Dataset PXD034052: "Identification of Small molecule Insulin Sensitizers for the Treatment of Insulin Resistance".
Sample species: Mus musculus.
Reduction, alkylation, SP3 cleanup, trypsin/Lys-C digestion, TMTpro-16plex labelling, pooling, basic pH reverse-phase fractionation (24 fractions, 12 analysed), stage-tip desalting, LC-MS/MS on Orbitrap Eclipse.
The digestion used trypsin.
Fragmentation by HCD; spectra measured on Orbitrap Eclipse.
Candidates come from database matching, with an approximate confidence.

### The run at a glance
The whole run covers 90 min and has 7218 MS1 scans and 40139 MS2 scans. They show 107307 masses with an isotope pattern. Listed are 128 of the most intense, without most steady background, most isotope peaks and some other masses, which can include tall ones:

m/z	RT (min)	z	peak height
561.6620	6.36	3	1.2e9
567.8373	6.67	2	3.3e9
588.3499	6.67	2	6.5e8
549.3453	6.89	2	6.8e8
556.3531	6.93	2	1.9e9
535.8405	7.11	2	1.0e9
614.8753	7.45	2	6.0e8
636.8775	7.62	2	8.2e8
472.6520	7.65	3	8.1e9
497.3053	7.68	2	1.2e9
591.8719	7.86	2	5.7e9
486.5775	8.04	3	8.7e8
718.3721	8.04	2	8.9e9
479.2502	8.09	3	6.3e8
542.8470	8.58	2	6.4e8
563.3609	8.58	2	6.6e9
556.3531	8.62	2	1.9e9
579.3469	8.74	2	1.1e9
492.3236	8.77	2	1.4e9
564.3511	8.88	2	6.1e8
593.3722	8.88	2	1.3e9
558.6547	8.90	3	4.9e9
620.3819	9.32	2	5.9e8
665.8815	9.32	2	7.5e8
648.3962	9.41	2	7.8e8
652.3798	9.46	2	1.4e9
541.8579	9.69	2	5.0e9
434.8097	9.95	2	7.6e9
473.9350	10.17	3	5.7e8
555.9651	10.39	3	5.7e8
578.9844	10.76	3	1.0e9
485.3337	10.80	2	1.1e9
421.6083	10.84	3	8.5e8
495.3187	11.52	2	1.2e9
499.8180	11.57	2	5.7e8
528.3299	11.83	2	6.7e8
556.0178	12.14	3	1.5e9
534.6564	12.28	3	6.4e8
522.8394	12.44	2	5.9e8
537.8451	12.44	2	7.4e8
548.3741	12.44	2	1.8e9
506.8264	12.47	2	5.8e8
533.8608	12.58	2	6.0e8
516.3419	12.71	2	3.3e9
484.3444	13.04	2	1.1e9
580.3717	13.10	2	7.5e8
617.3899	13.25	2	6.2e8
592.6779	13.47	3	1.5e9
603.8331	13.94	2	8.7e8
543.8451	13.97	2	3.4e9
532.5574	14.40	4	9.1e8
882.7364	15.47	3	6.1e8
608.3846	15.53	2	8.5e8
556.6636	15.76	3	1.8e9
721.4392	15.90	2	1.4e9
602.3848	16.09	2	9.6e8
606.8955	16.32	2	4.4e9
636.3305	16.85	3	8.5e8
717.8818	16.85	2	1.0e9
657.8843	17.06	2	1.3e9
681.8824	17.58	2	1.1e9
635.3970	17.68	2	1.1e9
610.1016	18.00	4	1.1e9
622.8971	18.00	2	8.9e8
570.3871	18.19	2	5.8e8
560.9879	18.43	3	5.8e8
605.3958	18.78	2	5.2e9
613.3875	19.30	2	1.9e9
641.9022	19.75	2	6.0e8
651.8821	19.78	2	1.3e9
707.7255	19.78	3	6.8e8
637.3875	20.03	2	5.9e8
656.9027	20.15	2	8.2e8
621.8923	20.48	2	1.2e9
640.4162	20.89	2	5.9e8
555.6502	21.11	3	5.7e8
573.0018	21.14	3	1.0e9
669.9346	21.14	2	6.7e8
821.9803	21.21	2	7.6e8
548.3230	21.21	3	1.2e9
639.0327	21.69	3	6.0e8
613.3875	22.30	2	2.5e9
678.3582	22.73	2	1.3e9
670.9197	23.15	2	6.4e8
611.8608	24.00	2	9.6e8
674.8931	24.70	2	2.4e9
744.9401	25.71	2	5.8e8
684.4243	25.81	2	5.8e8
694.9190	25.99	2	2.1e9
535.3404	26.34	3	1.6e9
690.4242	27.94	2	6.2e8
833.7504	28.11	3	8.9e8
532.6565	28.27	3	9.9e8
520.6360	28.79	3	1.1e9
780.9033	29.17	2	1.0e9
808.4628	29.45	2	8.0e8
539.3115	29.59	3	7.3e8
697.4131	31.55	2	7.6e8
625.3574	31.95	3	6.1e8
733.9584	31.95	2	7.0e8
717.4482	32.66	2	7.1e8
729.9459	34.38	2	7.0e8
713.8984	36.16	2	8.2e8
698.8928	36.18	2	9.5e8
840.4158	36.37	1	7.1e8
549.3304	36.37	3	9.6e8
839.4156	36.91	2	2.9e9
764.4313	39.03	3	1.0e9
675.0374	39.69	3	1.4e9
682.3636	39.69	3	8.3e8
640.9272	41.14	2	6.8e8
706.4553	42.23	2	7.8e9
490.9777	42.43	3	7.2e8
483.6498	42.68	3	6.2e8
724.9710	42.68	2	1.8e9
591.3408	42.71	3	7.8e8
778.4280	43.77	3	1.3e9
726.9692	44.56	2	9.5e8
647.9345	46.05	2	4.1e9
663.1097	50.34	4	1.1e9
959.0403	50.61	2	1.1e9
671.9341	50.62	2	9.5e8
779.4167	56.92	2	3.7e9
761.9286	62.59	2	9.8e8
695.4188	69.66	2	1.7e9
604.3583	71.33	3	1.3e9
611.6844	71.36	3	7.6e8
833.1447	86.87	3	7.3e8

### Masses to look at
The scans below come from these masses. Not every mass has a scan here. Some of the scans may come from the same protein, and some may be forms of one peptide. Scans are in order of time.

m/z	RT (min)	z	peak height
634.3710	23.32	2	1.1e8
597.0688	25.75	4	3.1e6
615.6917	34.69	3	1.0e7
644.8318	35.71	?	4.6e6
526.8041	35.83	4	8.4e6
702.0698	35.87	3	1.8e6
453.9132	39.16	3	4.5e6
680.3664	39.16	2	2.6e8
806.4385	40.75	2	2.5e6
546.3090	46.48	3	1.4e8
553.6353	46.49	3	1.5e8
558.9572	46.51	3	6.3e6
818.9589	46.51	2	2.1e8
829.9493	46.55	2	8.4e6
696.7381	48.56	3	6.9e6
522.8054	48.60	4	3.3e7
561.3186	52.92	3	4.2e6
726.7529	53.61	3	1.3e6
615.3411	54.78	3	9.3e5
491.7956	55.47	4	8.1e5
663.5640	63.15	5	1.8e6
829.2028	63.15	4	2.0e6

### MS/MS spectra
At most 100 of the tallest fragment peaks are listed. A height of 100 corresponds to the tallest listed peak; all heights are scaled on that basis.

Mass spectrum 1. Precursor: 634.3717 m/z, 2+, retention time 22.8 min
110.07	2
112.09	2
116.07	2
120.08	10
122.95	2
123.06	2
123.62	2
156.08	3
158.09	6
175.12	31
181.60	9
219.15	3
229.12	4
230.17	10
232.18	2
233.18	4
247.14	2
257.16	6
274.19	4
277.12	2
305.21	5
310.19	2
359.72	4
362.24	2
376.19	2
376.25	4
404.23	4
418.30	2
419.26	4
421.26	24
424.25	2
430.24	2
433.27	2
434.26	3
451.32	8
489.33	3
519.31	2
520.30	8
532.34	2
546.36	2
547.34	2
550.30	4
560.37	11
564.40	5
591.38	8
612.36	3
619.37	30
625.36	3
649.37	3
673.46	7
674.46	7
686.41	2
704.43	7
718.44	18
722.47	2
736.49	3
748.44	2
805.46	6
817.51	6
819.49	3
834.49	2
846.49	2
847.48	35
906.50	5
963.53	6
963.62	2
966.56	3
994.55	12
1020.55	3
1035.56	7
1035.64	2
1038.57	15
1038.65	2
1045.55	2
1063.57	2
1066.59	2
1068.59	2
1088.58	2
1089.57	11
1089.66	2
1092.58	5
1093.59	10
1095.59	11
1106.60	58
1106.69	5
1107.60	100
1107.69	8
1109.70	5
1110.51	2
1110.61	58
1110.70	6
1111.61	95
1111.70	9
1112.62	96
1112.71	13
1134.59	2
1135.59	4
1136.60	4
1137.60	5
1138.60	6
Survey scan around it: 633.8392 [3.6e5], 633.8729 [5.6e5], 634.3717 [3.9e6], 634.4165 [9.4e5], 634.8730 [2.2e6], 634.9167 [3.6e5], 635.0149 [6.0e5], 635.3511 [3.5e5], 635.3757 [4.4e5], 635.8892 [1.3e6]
Candidates, best first:
1. (+304.21)-GTGVVEFVR, confident, 99%
From: Serine/arginine-rich splicing factor 1 (Srsf1, Q6PDM2)
Annotation:
y1	175.12
y2	274.19
y3	421.26
y4	550.30
y5	649.37
y6	748.44
y7	805.46
y8	906.50
b1	362.24
b3	520.30
b4	619.37
b5	718.44
b6	847.48
b7	994.55
y1-NH3	158.09
y2-NH3	257.16
y3-NH3	404.23
a4	591.38
a6	819.49
a7	966.56
precursor-H2O²⁺	625.36
internal-VEF	376.19
R-NH3 immonium	112.09
F immonium	120.08
intact tag	305.21

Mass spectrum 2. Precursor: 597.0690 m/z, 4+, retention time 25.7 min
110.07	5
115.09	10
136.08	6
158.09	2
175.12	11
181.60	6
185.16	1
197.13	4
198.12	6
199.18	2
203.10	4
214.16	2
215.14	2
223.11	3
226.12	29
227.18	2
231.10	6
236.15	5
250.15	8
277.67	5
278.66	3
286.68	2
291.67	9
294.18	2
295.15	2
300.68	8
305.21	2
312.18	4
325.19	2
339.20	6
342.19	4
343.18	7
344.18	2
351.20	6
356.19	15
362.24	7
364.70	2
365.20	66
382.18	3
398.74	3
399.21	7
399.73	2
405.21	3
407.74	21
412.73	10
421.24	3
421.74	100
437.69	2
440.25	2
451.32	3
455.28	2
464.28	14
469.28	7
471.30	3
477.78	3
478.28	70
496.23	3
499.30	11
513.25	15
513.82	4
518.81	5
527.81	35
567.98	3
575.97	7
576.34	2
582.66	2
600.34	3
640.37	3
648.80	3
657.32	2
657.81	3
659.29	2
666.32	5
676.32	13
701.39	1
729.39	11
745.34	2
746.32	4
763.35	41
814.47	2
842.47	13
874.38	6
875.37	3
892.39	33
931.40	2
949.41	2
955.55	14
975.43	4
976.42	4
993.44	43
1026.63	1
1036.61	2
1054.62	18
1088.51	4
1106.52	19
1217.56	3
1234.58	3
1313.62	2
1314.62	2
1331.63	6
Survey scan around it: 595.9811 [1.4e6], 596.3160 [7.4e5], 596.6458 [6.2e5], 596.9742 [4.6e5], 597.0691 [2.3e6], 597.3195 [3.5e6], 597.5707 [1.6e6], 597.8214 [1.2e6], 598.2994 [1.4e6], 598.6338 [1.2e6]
Candidates, best first:
1. (+304.21)-GHTEIIVPQLTESYNSHR, confident, 99%
From: Ubiquitin-like modifier-activating enzyme 6 (Uba6, Q8C7R4)
Annotation:
y1	175.12
y2	312.18
y3	399.21
y4	513.25
y5	676.32
y6	763.35
y6²⁺	382.18
y7	892.39
y8	993.44
y9	1106.52
y10	1234.58
y11	1331.63
y11²⁺	666.32
b1	362.24
b2	499.30
b2²⁺	250.15
b3	600.34
b3²⁺	300.68
b4	729.39
b4²⁺	365.20
b5	842.47
b5²⁺	421.74
b6	955.55
b6²⁺	478.28
b7	1054.62
b7²⁺	527.81
b8²⁺	576.34
b9²⁺	640.37
y1-NH3	158.09
y2-NH3	295.15
y4-NH3	496.23
y5-NH3	659.29
y6-H2O	745.34
y6-NH3	746.32
y7-H2O	874.38
y7-NH3	875.37
y7-H2O²⁺	437.69
y8-H2O	975.43
y8-NH3	976.42
y9-H2O	1088.51
y10-NH3	1217.56
y11-H2O	1313.62
y11-H2O²⁺	657.32
y11-NH3²⁺	657.81
b3-H2O²⁺	291.67
b4-H2O²⁺	356.19
b5-H2O²⁺	412.73
b6-H2O²⁺	469.28
b7-H2O	1036.61
b7-H2O²⁺	518.81
a2	471.30
a4	701.39
a5	814.47
a7	1026.63
internal-VP	197.13
internal-PQ-CO	198.12
internal-II-CO	199.18
internal-TE-CO	203.10
internal-LT	215.14
internal-PQ	226.12
internal-II	227.18
internal-TE	231.10
internal-VPQ	325.19
internal-PQL	339.20
internal-TEI	344.18
internal-PQLT	440.25
H immonium	110.07
Y immonium	136.08
intact tag	305.21
y11-H2O 13C	1314.62

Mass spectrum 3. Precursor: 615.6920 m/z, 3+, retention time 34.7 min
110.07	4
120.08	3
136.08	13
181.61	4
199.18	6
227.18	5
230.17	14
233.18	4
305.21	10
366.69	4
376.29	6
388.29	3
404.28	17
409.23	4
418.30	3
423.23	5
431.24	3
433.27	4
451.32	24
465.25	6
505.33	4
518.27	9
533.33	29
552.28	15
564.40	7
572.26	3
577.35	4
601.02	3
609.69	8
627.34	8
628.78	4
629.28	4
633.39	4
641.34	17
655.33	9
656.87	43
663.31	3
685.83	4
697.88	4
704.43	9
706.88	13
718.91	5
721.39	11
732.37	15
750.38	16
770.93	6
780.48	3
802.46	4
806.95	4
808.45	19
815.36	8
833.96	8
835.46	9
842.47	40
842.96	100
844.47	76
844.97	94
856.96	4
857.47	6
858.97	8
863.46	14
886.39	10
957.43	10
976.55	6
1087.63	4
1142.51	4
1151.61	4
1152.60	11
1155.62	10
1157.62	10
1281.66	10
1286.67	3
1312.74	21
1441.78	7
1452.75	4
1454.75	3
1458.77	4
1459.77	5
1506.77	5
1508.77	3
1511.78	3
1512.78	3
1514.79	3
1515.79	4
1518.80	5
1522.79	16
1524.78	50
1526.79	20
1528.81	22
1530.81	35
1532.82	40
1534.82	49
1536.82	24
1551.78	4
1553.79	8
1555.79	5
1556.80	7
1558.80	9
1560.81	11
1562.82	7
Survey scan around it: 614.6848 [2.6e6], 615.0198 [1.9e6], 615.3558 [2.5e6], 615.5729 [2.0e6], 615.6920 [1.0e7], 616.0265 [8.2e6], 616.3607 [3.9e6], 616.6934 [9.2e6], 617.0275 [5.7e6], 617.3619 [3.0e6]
Candidates, best first:
1. (+304.21)-VEPQATISEIK(+304.21) with a sodium ion in place of a proton (+21.982 Da); the site is not settled, fairly confident, 90%
From: Very-long-chain enoyl-CoA reductase (Tecr, Q9CY27)
Annotation:
y1	451.32
y2	564.40
y4	802.46
y7	1087.63
y9	1312.74
y9²⁺	656.87
y10	1441.78
y10²⁺	721.39
b1	404.28
b2	533.33
b9	1281.66
a1	376.29
a2	505.33
precursor-H2O³⁺	609.69
intact tag	305.21

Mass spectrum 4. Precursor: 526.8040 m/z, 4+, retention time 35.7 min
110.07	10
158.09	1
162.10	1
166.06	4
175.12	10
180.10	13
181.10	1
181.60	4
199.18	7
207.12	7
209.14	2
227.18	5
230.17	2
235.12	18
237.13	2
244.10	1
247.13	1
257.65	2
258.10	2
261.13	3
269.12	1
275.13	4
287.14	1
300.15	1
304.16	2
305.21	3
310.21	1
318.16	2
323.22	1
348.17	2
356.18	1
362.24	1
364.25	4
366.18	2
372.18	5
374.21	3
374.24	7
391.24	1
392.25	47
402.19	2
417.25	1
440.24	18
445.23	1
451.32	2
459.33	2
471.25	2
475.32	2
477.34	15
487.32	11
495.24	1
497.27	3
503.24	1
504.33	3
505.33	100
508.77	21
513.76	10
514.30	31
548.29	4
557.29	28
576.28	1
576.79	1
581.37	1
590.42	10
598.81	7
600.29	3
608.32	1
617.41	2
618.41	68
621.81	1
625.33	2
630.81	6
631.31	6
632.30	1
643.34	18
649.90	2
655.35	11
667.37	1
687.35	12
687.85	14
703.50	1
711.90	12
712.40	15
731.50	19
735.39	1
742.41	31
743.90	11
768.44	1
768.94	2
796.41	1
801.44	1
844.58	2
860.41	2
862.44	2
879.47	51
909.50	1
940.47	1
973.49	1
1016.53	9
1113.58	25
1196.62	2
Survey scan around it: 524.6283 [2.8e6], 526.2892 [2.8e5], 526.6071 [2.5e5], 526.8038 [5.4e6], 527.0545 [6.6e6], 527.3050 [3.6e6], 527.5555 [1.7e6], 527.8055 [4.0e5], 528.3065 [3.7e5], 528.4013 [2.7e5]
Candidates, best first:
1. (+304.21)-SLIILM(+15.99)PHHVEPLER, confident, 99%
From: Serpin H1 (Serpinh1, P19324)
Annotation:
y1	175.12
y2	304.16
y3	417.25
y4	514.30
y4²⁺	257.65
y5	643.34
y6	742.41
y7	879.47
y7²⁺	440.24
y8	1016.53
y8²⁺	508.77
y9	1113.58
y9²⁺	557.29
y10²⁺	630.81
y11²⁺	687.35
y12²⁺	743.90
b1	392.25
b2	505.33
b3	618.41
b4	731.50
b5	844.58
y1-NH3	158.09
y2-NH3	287.14
y4-NH3	497.27
y5-H2O	625.33
y7-NH3	862.44
y9-H2O²⁺	548.29
y10-CH4SO	1196.62
y10-CH4SO²⁺	598.81
y10-H2O²⁺	621.81
y11-CH4SO²⁺	655.35
y12-CH4SO²⁺	711.90
b2-H2O	487.32
a1	364.25
a2	477.34
a3	590.42
a4	703.50
internal-LI-CO	199.18
internal-PH-CO	207.12
internal-HV-CO	209.14
internal-LI	227.18
internal-PH	235.12
internal-HV	237.13
internal-HH-CO	247.13
internal-LM(+15.99)	261.13
internal-HH	275.13
internal-HVE-H2O	348.17
internal-HVE	366.18
internal-PHH	372.18
internal-ILM(+15.99)	374.21
internal-PHHV	471.25
internal-LM(+15.99)PH	495.24
internal-HHVE	503.24
internal-PHHVE	600.29
H immonium	110.07
intact tag	305.21
y10²⁺ 13C	631.31
y11²⁺ 13C	687.85
y12-CH4SO²⁺ 13C	712.40

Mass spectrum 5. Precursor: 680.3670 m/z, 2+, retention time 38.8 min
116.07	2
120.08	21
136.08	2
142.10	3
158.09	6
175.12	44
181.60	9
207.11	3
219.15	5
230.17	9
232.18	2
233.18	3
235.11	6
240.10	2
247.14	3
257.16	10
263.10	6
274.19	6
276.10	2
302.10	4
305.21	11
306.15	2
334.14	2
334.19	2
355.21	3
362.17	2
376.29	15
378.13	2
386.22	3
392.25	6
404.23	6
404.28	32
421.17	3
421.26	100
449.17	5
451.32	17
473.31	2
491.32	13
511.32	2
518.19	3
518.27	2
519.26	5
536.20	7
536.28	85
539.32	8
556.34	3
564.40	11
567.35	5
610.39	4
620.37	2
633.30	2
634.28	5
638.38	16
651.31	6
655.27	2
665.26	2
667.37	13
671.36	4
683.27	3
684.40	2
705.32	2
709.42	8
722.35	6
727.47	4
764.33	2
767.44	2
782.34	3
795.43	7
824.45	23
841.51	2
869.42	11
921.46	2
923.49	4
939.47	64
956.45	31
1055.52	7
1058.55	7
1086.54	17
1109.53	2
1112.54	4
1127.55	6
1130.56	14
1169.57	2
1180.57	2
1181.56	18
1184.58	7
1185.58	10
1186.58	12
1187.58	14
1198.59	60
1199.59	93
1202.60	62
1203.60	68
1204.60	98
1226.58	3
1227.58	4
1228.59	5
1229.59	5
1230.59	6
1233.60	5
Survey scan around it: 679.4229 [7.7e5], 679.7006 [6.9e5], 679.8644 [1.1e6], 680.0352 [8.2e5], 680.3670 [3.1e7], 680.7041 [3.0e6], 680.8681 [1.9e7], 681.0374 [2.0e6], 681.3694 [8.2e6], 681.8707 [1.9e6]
Candidates, best first:
1. (+304.21)-VSFADDFVR, confident, 99%
From: Serpin H1 (Serpinh1, P19324)
Annotation:
y1	175.12
y2	274.19
y3	421.26
y4	536.28
y5	651.31
y6	722.35
y7	869.42
y8	956.45
b1	404.28
b2	491.32
b3	638.38
b4	709.42
b5	824.45
b6	939.47
b7	1086.54
y1-NH3	158.09
y2-NH3	257.16
y3-NH3	404.23
y4-H2O	518.27
y4-NH3	519.26
y5-H2O	633.30
y5-NH3	634.28
y6-NH3	705.32
b2-H2O	473.31
b3-H2O	620.37
b6-H2O	921.46
a1	376.29
a3	610.39
a7	1058.55
precursor-H2O²⁺	671.36
internal-SF-CO	207.11
internal-FV-CO	219.15
internal-SF	235.11
internal-FV	247.14
internal-DF	263.10
internal-ADD	302.10
internal-SFA	306.15
internal-FAD	334.14
internal-DFV	362.17
internal-DDF	378.13
internal-SFAD	421.17
internal-FADD	449.17
F immonium	120.08
intact tag	305.21

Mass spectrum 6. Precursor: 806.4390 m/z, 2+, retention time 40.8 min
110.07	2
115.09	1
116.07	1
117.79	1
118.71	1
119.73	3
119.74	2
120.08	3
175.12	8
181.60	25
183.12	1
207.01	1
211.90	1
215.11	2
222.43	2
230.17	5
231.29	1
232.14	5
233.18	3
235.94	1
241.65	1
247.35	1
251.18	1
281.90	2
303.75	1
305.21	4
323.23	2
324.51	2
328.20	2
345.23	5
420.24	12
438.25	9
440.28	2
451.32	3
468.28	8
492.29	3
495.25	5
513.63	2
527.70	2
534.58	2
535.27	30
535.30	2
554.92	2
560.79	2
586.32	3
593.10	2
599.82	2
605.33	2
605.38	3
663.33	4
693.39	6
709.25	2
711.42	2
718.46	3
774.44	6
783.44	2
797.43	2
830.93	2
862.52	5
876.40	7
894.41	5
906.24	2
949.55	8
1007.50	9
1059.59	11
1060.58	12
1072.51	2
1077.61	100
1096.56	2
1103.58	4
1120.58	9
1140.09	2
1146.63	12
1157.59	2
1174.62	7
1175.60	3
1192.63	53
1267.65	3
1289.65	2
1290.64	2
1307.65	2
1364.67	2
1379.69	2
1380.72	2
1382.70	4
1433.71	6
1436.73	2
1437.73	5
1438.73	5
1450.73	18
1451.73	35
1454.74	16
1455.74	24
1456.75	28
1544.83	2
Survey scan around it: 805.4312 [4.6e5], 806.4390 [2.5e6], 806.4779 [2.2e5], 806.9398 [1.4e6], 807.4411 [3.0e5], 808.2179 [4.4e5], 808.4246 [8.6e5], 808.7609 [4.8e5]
Candidates, best first:
1. (+304.21)-DN(+0.98)QSGSLLFIGR, confident, 99%
From: Serpin H1 (Serpinh1, P19324)
Annotation:
y1	175.12
y2	232.14
y3	345.23
y4	492.29
y5	605.38
y6	718.46
y8	862.52
y9	949.55
y10	1077.61
y11	1192.63
b1	420.24
b2	535.27
b3	663.33
b6	894.41
b7	1007.50
b8	1120.58
b9	1267.65
b10	1380.72
y2-NH3	215.11
y3-NH3	328.20
y10-H2O	1059.59
y10-NH3	1060.58
y11-H2O	1174.62
y11-NH3	1175.60
b6-H2O	876.40
precursor-H2O²⁺	797.43
F immonium	120.08
intact tag	305.21

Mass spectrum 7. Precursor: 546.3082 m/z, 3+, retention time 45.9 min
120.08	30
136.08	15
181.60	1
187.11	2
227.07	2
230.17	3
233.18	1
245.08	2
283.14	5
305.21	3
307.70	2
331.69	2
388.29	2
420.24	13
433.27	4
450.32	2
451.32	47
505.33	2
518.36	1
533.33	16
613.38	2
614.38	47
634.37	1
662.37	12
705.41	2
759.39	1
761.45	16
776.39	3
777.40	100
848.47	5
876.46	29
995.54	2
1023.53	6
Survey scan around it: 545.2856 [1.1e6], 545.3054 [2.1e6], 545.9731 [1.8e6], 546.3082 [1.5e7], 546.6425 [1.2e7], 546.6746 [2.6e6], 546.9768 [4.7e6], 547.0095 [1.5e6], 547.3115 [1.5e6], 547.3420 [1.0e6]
Candidates, best first:
1. (+304.21)-DIEDVFYK(+304.21), confident, 99%
From: Serine/arginine-rich splicing factor 1 (Srsf1, Q6PDM2)
Annotation:
y1	451.32
y2	614.38
y2²⁺	307.70
y3	761.45
b1	420.24
b2	533.33
b3	662.37
b4	777.40
b5	876.46
b6	1023.53
b4-H2O	759.39
a2	505.33
a3	634.37
a5	848.47
a6	995.54
internal-ED-H2O	227.07
internal-ED	245.08
F immonium	120.08
Y immonium	136.08
intact tag	305.21

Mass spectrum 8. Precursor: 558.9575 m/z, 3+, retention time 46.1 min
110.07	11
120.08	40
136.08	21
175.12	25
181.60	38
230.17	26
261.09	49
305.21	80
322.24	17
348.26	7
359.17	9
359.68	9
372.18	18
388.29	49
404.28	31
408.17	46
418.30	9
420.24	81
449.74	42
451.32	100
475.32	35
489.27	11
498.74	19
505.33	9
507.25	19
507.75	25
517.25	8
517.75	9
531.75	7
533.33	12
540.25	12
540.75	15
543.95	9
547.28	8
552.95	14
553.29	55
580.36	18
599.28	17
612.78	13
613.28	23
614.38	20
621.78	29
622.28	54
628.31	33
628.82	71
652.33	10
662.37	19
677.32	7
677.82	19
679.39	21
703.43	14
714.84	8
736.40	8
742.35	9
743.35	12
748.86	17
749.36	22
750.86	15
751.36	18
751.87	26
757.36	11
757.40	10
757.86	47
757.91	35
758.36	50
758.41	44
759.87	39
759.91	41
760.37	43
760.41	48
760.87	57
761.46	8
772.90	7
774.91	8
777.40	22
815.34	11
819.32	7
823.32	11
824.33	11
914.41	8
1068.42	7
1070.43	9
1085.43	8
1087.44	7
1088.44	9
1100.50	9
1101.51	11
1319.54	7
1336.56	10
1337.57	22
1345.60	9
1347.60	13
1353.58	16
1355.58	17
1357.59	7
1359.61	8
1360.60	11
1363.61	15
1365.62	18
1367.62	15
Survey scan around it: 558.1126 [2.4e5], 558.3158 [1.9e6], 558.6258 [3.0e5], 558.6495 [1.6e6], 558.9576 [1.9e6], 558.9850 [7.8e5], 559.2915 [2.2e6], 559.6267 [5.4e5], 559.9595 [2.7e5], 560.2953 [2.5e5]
Against scan 7, the neutral mass is about 37.95 Da heavier. Recurring here: scan 7's b1, b2, b3, y1, y2 and y3. Moved by the same mass: scan 7's b4 to 815.34, b5 to 914.41.
Candidates, best first:
1. (+304.21)-DIEDVFYK(+304.21) plus a calcium ion in place of two protons (+37.947 Da), site not determined, fairly confident, 90%
From: Serine/arginine-rich splicing factor 1 (Srsf1, Q6PDM2)
Annotation:
y1	451.32
y2	614.38
y3	761.46
y5²⁺	507.25
y7²⁺	628.31
b1	420.24
b2	533.33
b3	662.37
b4	815.34
b5	914.41
y5-NH3²⁺	498.74
a2	505.33
precursor-H2O³⁺	552.95
precursor-NH3³⁺	553.29
F immonium	120.08
Y immonium	136.08
intact tag	305.21

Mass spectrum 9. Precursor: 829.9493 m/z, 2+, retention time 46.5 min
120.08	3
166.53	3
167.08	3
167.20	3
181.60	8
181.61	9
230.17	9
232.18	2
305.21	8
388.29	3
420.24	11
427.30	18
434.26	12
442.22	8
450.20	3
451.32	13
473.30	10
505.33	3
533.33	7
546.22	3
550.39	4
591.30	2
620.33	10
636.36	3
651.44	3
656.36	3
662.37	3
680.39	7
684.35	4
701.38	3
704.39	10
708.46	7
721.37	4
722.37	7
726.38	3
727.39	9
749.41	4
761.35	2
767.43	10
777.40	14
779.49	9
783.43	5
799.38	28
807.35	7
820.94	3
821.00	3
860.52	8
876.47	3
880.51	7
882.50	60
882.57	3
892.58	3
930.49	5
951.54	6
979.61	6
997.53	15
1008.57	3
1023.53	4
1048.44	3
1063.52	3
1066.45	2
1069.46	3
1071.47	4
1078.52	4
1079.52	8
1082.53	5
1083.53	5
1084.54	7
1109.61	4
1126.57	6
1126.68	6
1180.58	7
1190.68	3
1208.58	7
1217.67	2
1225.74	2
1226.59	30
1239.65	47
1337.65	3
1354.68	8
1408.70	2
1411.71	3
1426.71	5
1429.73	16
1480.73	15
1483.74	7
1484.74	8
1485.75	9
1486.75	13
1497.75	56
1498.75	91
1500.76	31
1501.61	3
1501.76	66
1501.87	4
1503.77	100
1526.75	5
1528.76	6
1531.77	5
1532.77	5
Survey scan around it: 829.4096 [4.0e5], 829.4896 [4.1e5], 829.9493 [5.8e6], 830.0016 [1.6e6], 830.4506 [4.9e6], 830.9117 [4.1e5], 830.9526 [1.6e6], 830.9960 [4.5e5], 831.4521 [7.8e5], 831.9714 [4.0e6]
Candidates, best first: no peptide assigned

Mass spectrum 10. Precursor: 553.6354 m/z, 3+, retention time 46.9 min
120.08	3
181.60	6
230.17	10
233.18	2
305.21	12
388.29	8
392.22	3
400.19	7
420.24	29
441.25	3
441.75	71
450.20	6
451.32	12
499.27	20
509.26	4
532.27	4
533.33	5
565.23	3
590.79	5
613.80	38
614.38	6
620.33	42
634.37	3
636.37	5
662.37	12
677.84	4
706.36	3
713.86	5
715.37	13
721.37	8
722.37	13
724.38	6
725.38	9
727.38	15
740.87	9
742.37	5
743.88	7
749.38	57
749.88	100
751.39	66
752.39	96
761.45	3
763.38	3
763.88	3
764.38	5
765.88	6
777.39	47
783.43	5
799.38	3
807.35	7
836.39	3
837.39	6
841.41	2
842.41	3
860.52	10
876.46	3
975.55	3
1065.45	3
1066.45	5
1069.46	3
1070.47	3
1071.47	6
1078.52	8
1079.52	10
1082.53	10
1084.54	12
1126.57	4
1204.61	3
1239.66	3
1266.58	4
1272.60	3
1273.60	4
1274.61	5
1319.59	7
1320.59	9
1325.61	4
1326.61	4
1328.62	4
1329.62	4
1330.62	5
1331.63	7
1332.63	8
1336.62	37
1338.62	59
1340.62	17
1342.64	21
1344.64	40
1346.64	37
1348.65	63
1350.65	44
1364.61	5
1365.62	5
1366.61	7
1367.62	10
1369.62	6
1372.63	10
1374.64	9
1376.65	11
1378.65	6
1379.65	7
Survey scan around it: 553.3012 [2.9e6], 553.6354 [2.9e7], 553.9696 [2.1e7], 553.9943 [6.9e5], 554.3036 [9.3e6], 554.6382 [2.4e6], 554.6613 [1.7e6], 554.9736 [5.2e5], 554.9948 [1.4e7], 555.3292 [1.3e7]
Candidates, best first: no reliable match

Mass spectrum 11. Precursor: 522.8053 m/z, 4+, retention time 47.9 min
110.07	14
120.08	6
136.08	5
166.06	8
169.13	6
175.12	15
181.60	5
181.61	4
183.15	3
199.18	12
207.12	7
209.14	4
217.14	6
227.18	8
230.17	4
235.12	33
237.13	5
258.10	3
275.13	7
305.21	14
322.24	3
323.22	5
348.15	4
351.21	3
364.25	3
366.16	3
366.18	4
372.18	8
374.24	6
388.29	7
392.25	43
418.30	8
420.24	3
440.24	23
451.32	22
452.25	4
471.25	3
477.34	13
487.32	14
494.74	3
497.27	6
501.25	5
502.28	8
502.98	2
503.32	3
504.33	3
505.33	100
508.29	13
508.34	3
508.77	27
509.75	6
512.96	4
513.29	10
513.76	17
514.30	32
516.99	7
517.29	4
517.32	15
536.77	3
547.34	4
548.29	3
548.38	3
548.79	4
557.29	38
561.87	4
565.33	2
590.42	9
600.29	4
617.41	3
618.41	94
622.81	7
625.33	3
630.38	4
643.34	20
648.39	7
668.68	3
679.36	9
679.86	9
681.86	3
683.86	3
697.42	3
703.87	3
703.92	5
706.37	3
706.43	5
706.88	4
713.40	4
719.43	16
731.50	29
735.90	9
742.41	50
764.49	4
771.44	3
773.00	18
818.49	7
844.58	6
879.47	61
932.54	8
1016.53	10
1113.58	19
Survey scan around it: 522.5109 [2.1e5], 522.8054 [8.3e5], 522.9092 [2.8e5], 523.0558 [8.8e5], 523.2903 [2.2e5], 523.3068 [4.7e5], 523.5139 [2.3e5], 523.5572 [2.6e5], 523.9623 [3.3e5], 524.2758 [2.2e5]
Compared with scan 4, the neutral mass is about 15.99 Da lighter. Shared peaks include that scan's y5, y6, y7, y7²⁺, y8, y8²⁺, y9 and y9²⁺. Moved by the same mass, divided by the ion's charge: scan 4's y10²⁺ to 622.81, y11²⁺ to 679.36, y12²⁺ to 735.90.
Candidates, best first:
1. (+304.21)-SLIILMPHHVEPLER, confident, 99%
From: Serpin H1 (Serpinh1, P19324)
Annotation:
y1	175.12
y4	514.30
y5	643.34
y6	742.41
y7	879.47
y7²⁺	440.24
y8	1016.53
y8²⁺	508.77
y9	1113.58
y9²⁺	557.29
y10²⁺	622.81
y11²⁺	679.36
y12²⁺	735.90
b1	392.25
b2	505.33
b3	618.41
b4	731.50
b5	844.58
y4-NH3	497.27
y5-H2O	625.33
y9-H2O²⁺	548.29
b2-H2O	487.32
a1	364.25
a2	477.34
a3	590.42
internal-LI-CO	199.18
internal-PH-CO	207.12
internal-HV-CO	209.14
internal-LI	227.18
internal-PH	235.12
internal-HV	237.13
internal-HH	275.13
internal-MPH	366.16
internal-HVE	366.18
internal-PHH	372.18
internal-PHHV	471.25
internal-PHHVE	600.29
H immonium	110.07
intact tag	305.21
y9-H2O²⁺ 13C	548.79
y11²⁺ 13C	679.86

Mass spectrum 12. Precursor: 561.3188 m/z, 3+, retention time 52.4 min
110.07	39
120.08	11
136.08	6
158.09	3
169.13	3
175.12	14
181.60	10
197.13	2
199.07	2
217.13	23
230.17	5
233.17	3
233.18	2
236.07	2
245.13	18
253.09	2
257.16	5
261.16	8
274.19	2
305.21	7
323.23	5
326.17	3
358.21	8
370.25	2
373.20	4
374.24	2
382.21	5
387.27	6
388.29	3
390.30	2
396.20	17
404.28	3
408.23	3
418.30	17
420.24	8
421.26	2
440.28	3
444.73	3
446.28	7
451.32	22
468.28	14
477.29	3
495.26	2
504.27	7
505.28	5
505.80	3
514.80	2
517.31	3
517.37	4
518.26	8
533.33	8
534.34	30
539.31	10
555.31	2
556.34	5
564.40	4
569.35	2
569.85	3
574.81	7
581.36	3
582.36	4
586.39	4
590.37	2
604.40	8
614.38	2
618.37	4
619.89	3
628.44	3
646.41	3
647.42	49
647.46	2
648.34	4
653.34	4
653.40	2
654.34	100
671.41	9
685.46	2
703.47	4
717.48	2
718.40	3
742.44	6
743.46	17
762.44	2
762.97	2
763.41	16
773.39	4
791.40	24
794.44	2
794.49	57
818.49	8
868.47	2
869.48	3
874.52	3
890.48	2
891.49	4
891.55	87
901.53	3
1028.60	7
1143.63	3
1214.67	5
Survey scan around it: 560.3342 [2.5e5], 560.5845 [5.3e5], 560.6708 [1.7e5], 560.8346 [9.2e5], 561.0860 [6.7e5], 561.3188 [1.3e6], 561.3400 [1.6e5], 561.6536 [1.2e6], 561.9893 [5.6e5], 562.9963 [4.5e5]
Candidates, best first:
1. (+304.21)-YADHPFIFLVR, confident, 99%
From: Serpin H1 (Serpinh1, P19324)
Annotation:
y1	175.12
y2	274.19
y3	387.27
y4	534.34
y5	647.42
y6	794.49
y7	891.55
y7²⁺	446.28
y8	1028.60
y8²⁺	514.80
y9	1143.63
y10	1214.67
b1	468.28
b2	539.31
b3	654.34
b4	791.40
b4²⁺	396.20
b5²⁺	444.73
b6²⁺	518.26
b7²⁺	574.81
b8²⁺	648.34
y1-NH3	158.09
y2-NH3	257.16
y3-NH3	370.25
y4-NH3	517.31
y7-NH3	874.52
b4-H2O	773.39
a1	440.28
a4	763.41
precursor-H2O³⁺	555.31
internal-PF-CO	217.13
internal-FI-CO	233.17
internal-PF	245.13
internal-DH	253.09
internal-FI	261.16
internal-PFI	358.21
internal-IFL	374.24
internal-FIF	408.23
internal-PFIF	505.28
internal-PFIFL	618.37
H immonium	110.07
F immonium	120.08
Y immonium	136.08
intact tag	305.21

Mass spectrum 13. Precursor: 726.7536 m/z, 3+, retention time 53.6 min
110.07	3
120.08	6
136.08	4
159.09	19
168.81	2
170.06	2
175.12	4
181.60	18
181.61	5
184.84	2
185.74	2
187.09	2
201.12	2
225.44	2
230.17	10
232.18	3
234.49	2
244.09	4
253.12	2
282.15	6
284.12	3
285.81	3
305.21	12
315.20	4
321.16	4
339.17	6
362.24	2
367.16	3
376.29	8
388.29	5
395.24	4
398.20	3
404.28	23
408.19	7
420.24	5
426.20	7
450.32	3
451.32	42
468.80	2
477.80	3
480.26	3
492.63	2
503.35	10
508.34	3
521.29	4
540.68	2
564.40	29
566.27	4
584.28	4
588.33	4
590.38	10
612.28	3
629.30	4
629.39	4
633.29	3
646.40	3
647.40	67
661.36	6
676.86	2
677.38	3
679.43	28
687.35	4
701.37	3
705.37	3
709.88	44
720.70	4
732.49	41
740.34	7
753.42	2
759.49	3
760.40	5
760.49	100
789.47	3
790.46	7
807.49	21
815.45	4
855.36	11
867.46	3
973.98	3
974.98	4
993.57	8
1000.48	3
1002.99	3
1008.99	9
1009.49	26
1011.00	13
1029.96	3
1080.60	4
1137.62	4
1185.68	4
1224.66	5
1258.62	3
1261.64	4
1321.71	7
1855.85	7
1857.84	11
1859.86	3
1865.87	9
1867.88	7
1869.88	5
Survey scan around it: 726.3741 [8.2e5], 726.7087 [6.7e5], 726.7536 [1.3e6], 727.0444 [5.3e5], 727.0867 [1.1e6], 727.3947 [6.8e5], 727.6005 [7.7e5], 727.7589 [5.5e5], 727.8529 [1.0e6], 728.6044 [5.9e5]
Candidates, best first:
1. (+304.21)-VVSGLPPSGSWQDLK(+304.21), confident, 99%
From: Serine/arginine-rich splicing factor 1 (Srsf1, Q6PDM2)
Annotation:
y1	451.32
y2	564.40
y3	679.43
y4	807.49
y5	993.57
y6	1080.60
y7	1137.62
y8	1224.66
y9	1321.71
y9²⁺	661.36
y10²⁺	709.88
b1	404.28
b2	503.35
b3	590.38
b4	647.40
b5	760.49
b10	1185.68
y4-H2O	789.47
y4-NH3	790.46
y4-H2O²⁺	395.24
y10-NH3²⁺	701.37
b4-H2O	629.39
a1	376.29
a5	732.49
internal-QD	244.09
internal-PPS	282.15
internal-PPSG	339.17
internal-PPSGS	426.20
internal-PPSGSW	612.28
W immonium	159.09
intact tag	305.21

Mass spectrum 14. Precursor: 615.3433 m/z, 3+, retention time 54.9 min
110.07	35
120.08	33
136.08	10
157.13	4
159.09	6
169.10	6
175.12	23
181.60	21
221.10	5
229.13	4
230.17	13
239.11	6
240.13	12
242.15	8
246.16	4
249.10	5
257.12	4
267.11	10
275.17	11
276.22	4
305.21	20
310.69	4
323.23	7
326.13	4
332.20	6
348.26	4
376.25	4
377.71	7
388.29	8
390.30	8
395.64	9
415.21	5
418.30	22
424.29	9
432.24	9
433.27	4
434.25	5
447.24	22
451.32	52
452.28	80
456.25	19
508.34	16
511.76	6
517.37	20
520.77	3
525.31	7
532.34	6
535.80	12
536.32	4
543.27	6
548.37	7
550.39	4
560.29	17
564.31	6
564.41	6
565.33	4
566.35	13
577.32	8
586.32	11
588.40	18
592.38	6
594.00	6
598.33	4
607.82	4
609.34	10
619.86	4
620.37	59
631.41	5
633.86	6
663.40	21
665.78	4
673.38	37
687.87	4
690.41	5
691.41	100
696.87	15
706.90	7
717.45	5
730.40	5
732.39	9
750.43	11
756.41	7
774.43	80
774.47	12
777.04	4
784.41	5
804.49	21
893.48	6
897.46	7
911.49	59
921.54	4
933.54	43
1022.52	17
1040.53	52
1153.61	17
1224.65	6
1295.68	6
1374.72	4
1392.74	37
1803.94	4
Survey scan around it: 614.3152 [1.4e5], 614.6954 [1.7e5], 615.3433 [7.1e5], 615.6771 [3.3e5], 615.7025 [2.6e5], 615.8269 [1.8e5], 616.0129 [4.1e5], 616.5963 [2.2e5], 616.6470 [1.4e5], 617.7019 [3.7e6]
Candidates, best first:
1. (+304.21)-FPAAIEHTIQWAR, confident, 99%
From: Ubiquitin-like modifier-activating enzyme 6 (Uba6, Q8C7R4)
Annotation:
y1	175.12
y2	246.16
y3	432.24
y4	560.29
y5	673.38
y6	774.43
y7	911.49
y7²⁺	456.25
y8	1040.53
y8²⁺	520.77
y9	1153.61
y10	1224.65
y11	1295.68
y12	1392.74
y12²⁺	696.87
b1	452.28
b3	620.37
b4	691.41
b5	804.49
b6	933.54
b7²⁺	535.80
b8²⁺	586.32
b10²⁺	706.90
y2-NH3	229.13
y3-NH3	415.21
y4-NH3	543.27
y6-H2O	756.41
y7-H2O	893.48
y7-H2O²⁺	447.24
y8-H2O	1022.52
y8-H2O²⁺	511.76
y12-H2O	1374.72
y12-H2O²⁺	687.87
b9-H2O²⁺	633.86
a1	424.29
a3	592.38
precursor-H2O³⁺	609.34
internal-PA	169.10
internal-HT-H2O	221.10
internal-HT	239.11
internal-PAA	240.13
internal-IQ	242.15
internal-EH-H2O	249.10
internal-EH	267.11
H immonium	110.07
F immonium	120.08
W immonium	159.09
intact tag	305.21

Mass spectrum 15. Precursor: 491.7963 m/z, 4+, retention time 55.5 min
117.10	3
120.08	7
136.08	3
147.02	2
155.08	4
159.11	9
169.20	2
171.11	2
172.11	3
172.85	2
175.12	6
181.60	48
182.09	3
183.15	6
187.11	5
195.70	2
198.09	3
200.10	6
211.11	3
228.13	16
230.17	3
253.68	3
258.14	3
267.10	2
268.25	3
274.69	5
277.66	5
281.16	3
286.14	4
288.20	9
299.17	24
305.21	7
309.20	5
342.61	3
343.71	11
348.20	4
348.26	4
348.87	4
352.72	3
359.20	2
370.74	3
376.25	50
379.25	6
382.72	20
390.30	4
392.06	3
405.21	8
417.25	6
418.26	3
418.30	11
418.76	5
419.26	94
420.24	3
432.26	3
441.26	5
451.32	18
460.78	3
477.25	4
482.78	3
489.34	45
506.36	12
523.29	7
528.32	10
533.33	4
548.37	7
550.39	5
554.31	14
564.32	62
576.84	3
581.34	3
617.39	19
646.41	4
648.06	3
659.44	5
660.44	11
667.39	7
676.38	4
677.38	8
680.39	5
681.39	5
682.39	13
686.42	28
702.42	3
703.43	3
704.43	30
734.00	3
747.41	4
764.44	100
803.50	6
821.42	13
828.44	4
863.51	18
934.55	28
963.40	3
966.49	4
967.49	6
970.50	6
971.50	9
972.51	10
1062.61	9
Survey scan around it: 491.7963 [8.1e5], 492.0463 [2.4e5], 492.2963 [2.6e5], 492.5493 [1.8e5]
Candidates, best first:
1. (+304.21)-ALQSVVQAVPLHELR, confident, 99%
From: 26S proteasome non-ATPase regulatory subunit 5 (Psmd5, Q8BJY1)
Annotation:
y1	175.12
y2	288.20
y3	417.25
y4	554.31
y4²⁺	277.66
y5	667.39
y6	764.44
y6²⁺	382.72
y7	863.51
y7²⁺	432.26
y8	934.55
y9	1062.61
y10²⁺	581.34
b1	376.25
b2	489.34
b3	617.39
b4	704.43
b5	803.50
y6-NH3	747.41
y9-NH3²⁺	523.29
b4-H2O	686.42
a1	348.26
internal-SV-CO	159.11
internal-AV	171.11
internal-QA-CO	172.11
internal-SV	187.11
internal-QA	200.10
internal-VQ	228.13
internal-VQA	299.17
internal-PLH	348.20
internal-PLHE	477.25
intact tag	305.21

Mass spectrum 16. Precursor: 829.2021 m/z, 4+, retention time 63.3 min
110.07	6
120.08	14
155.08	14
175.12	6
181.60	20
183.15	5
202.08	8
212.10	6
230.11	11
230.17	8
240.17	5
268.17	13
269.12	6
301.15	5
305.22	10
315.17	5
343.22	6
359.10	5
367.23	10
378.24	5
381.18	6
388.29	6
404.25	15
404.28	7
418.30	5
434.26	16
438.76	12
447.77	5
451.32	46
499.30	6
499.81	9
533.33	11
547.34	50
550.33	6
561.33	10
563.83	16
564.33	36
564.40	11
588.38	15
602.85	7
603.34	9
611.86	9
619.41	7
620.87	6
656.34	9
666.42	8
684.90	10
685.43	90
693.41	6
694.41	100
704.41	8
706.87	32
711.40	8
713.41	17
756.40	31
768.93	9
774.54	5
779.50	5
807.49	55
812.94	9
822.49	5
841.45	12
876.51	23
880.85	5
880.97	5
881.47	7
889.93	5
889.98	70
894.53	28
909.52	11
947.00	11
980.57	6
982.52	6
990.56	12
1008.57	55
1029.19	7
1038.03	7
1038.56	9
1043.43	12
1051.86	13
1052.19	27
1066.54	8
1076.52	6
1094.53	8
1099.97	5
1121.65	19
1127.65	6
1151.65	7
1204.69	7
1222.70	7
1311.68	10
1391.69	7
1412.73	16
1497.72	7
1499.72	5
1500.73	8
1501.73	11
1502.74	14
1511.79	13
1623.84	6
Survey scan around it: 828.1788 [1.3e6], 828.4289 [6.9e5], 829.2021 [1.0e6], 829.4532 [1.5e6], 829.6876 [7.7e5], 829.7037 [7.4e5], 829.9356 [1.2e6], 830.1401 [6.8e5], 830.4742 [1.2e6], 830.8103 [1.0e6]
Candidates, best first:
1. (+304.21)-EIFISNITQANPGIVTC(+57.02)LESHPHK(+304.21), confident, 99%
From: Ubiquitin-like modifier-activating enzyme 6 (Uba6, Q8C7R4)
Annotation:
y1	451.32
y2	588.38
y3	685.43
y3²⁺	343.22
y4	822.49
y5	909.52
y6	1038.56
y7	1151.65
y8	1311.68
y8²⁺	656.34
y9	1412.73
y9²⁺	706.87
y10	1511.79
y10²⁺	756.40
y11²⁺	812.94
y12²⁺	841.45
y13²⁺	889.98
y14²⁺	947.00
y15²⁺	982.52
b1	434.26
b2	547.34
b3	694.41
b4	807.49
b5	894.53
b6	1008.57
b7	1121.65
b8	1222.70
y13-H2O²⁺	880.97
y13-NH3²⁺	881.47
y16-NH3²⁺	1038.03
b5-H2O	876.51
b6-H2O	990.56
b8-H2O	1204.69
a3	666.42
a4	779.50
a6	980.57
internal-PG	155.08
internal-SN	202.08
internal-NP	212.10
internal-TQ	230.11
internal-PGI	268.17
internal-NPG	269.12
internal-TQA	301.15
internal-ISN	315.17
internal-PGIV	367.23
H immonium	110.07
F immonium	120.08
intact tag	305.22

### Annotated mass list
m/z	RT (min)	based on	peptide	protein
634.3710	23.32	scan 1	(+304.21)-GTGVVEFVR	Srsf1
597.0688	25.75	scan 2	(+304.21)-GHTEIIVPQLTESYNSHR	Uba6
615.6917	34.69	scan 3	(+304.21)-VEPQATISEIK(+304.21) with a sodium ion in place of a proton (+21.982 Da) (unlocalised)	Tecr
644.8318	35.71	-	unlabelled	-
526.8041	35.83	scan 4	(+304.21)-SLIILM(+15.99)PHHVEPLER	Serpinh1
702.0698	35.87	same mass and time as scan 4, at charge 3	(+304.21)-SLIILM(+15.99)PHHVEPLER	Serpinh1
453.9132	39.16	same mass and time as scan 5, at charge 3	(+304.21)-VSFADDFVR	Serpinh1
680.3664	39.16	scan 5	(+304.21)-VSFADDFVR	Serpinh1
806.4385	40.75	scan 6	(+304.21)-DN(+0.98)QSGSLLFIGR	Serpinh1
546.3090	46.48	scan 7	(+304.21)-DIEDVFYK(+304.21)	Srsf1
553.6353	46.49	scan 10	unlabelled	-
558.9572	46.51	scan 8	(+304.21)-DIEDVFYK(+304.21) plus a calcium ion in place of two protons (+37.947 Da), site not determined	Srsf1
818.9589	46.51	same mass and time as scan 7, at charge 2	(+304.21)-DIEDVFYK(+304.21)	Srsf1
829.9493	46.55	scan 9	unlabelled	-
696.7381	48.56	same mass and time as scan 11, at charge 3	(+304.21)-SLIILMPHHVEPLER	Serpinh1
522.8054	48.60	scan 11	(+304.21)-SLIILMPHHVEPLER	Serpinh1
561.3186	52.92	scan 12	(+304.21)-YADHPFIFLVR	Serpinh1
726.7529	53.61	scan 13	(+304.21)-VVSGLPPSGSWQDLK(+304.21)	Srsf1
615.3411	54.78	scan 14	(+304.21)-FPAAIEHTIQWAR	Uba6
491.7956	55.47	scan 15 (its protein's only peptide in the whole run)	(+304.21)-ALQSVVQAVPLHELR	Psmd5 (rests on one peptide)
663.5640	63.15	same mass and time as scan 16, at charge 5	(+304.21)-EIFISNITQANPGIVTC(+57.02)LESHPHK(+304.21)	Uba6
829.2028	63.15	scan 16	(+304.21)-EIFISNITQANPGIVTC(+57.02)LESHPHK(+304.21)	Uba6

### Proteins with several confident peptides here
- Scans 1, 7, 8 and 13: 3 peptides of Serine/arginine-rich splicing factor 1 (Srsf1, Q6PDM2). These scans cover residues 31-38, 124-138 and 156-164 of its 248 residues.
- Scans 2, 14 and 16: 3 peptides of Ubiquitin-like modifier-activating enzyme 6 (Uba6, Q8C7R4). These scans cover residues 215-238, 598-615 and 630-642 of its 1053 residues.
- Scans 4, 5, 6, 11 and 12: 4 peptides of Serpin H1 (Serpinh1, P19324). These scans cover residues 139-147, 265-279 and 382-404 of its 417 residues.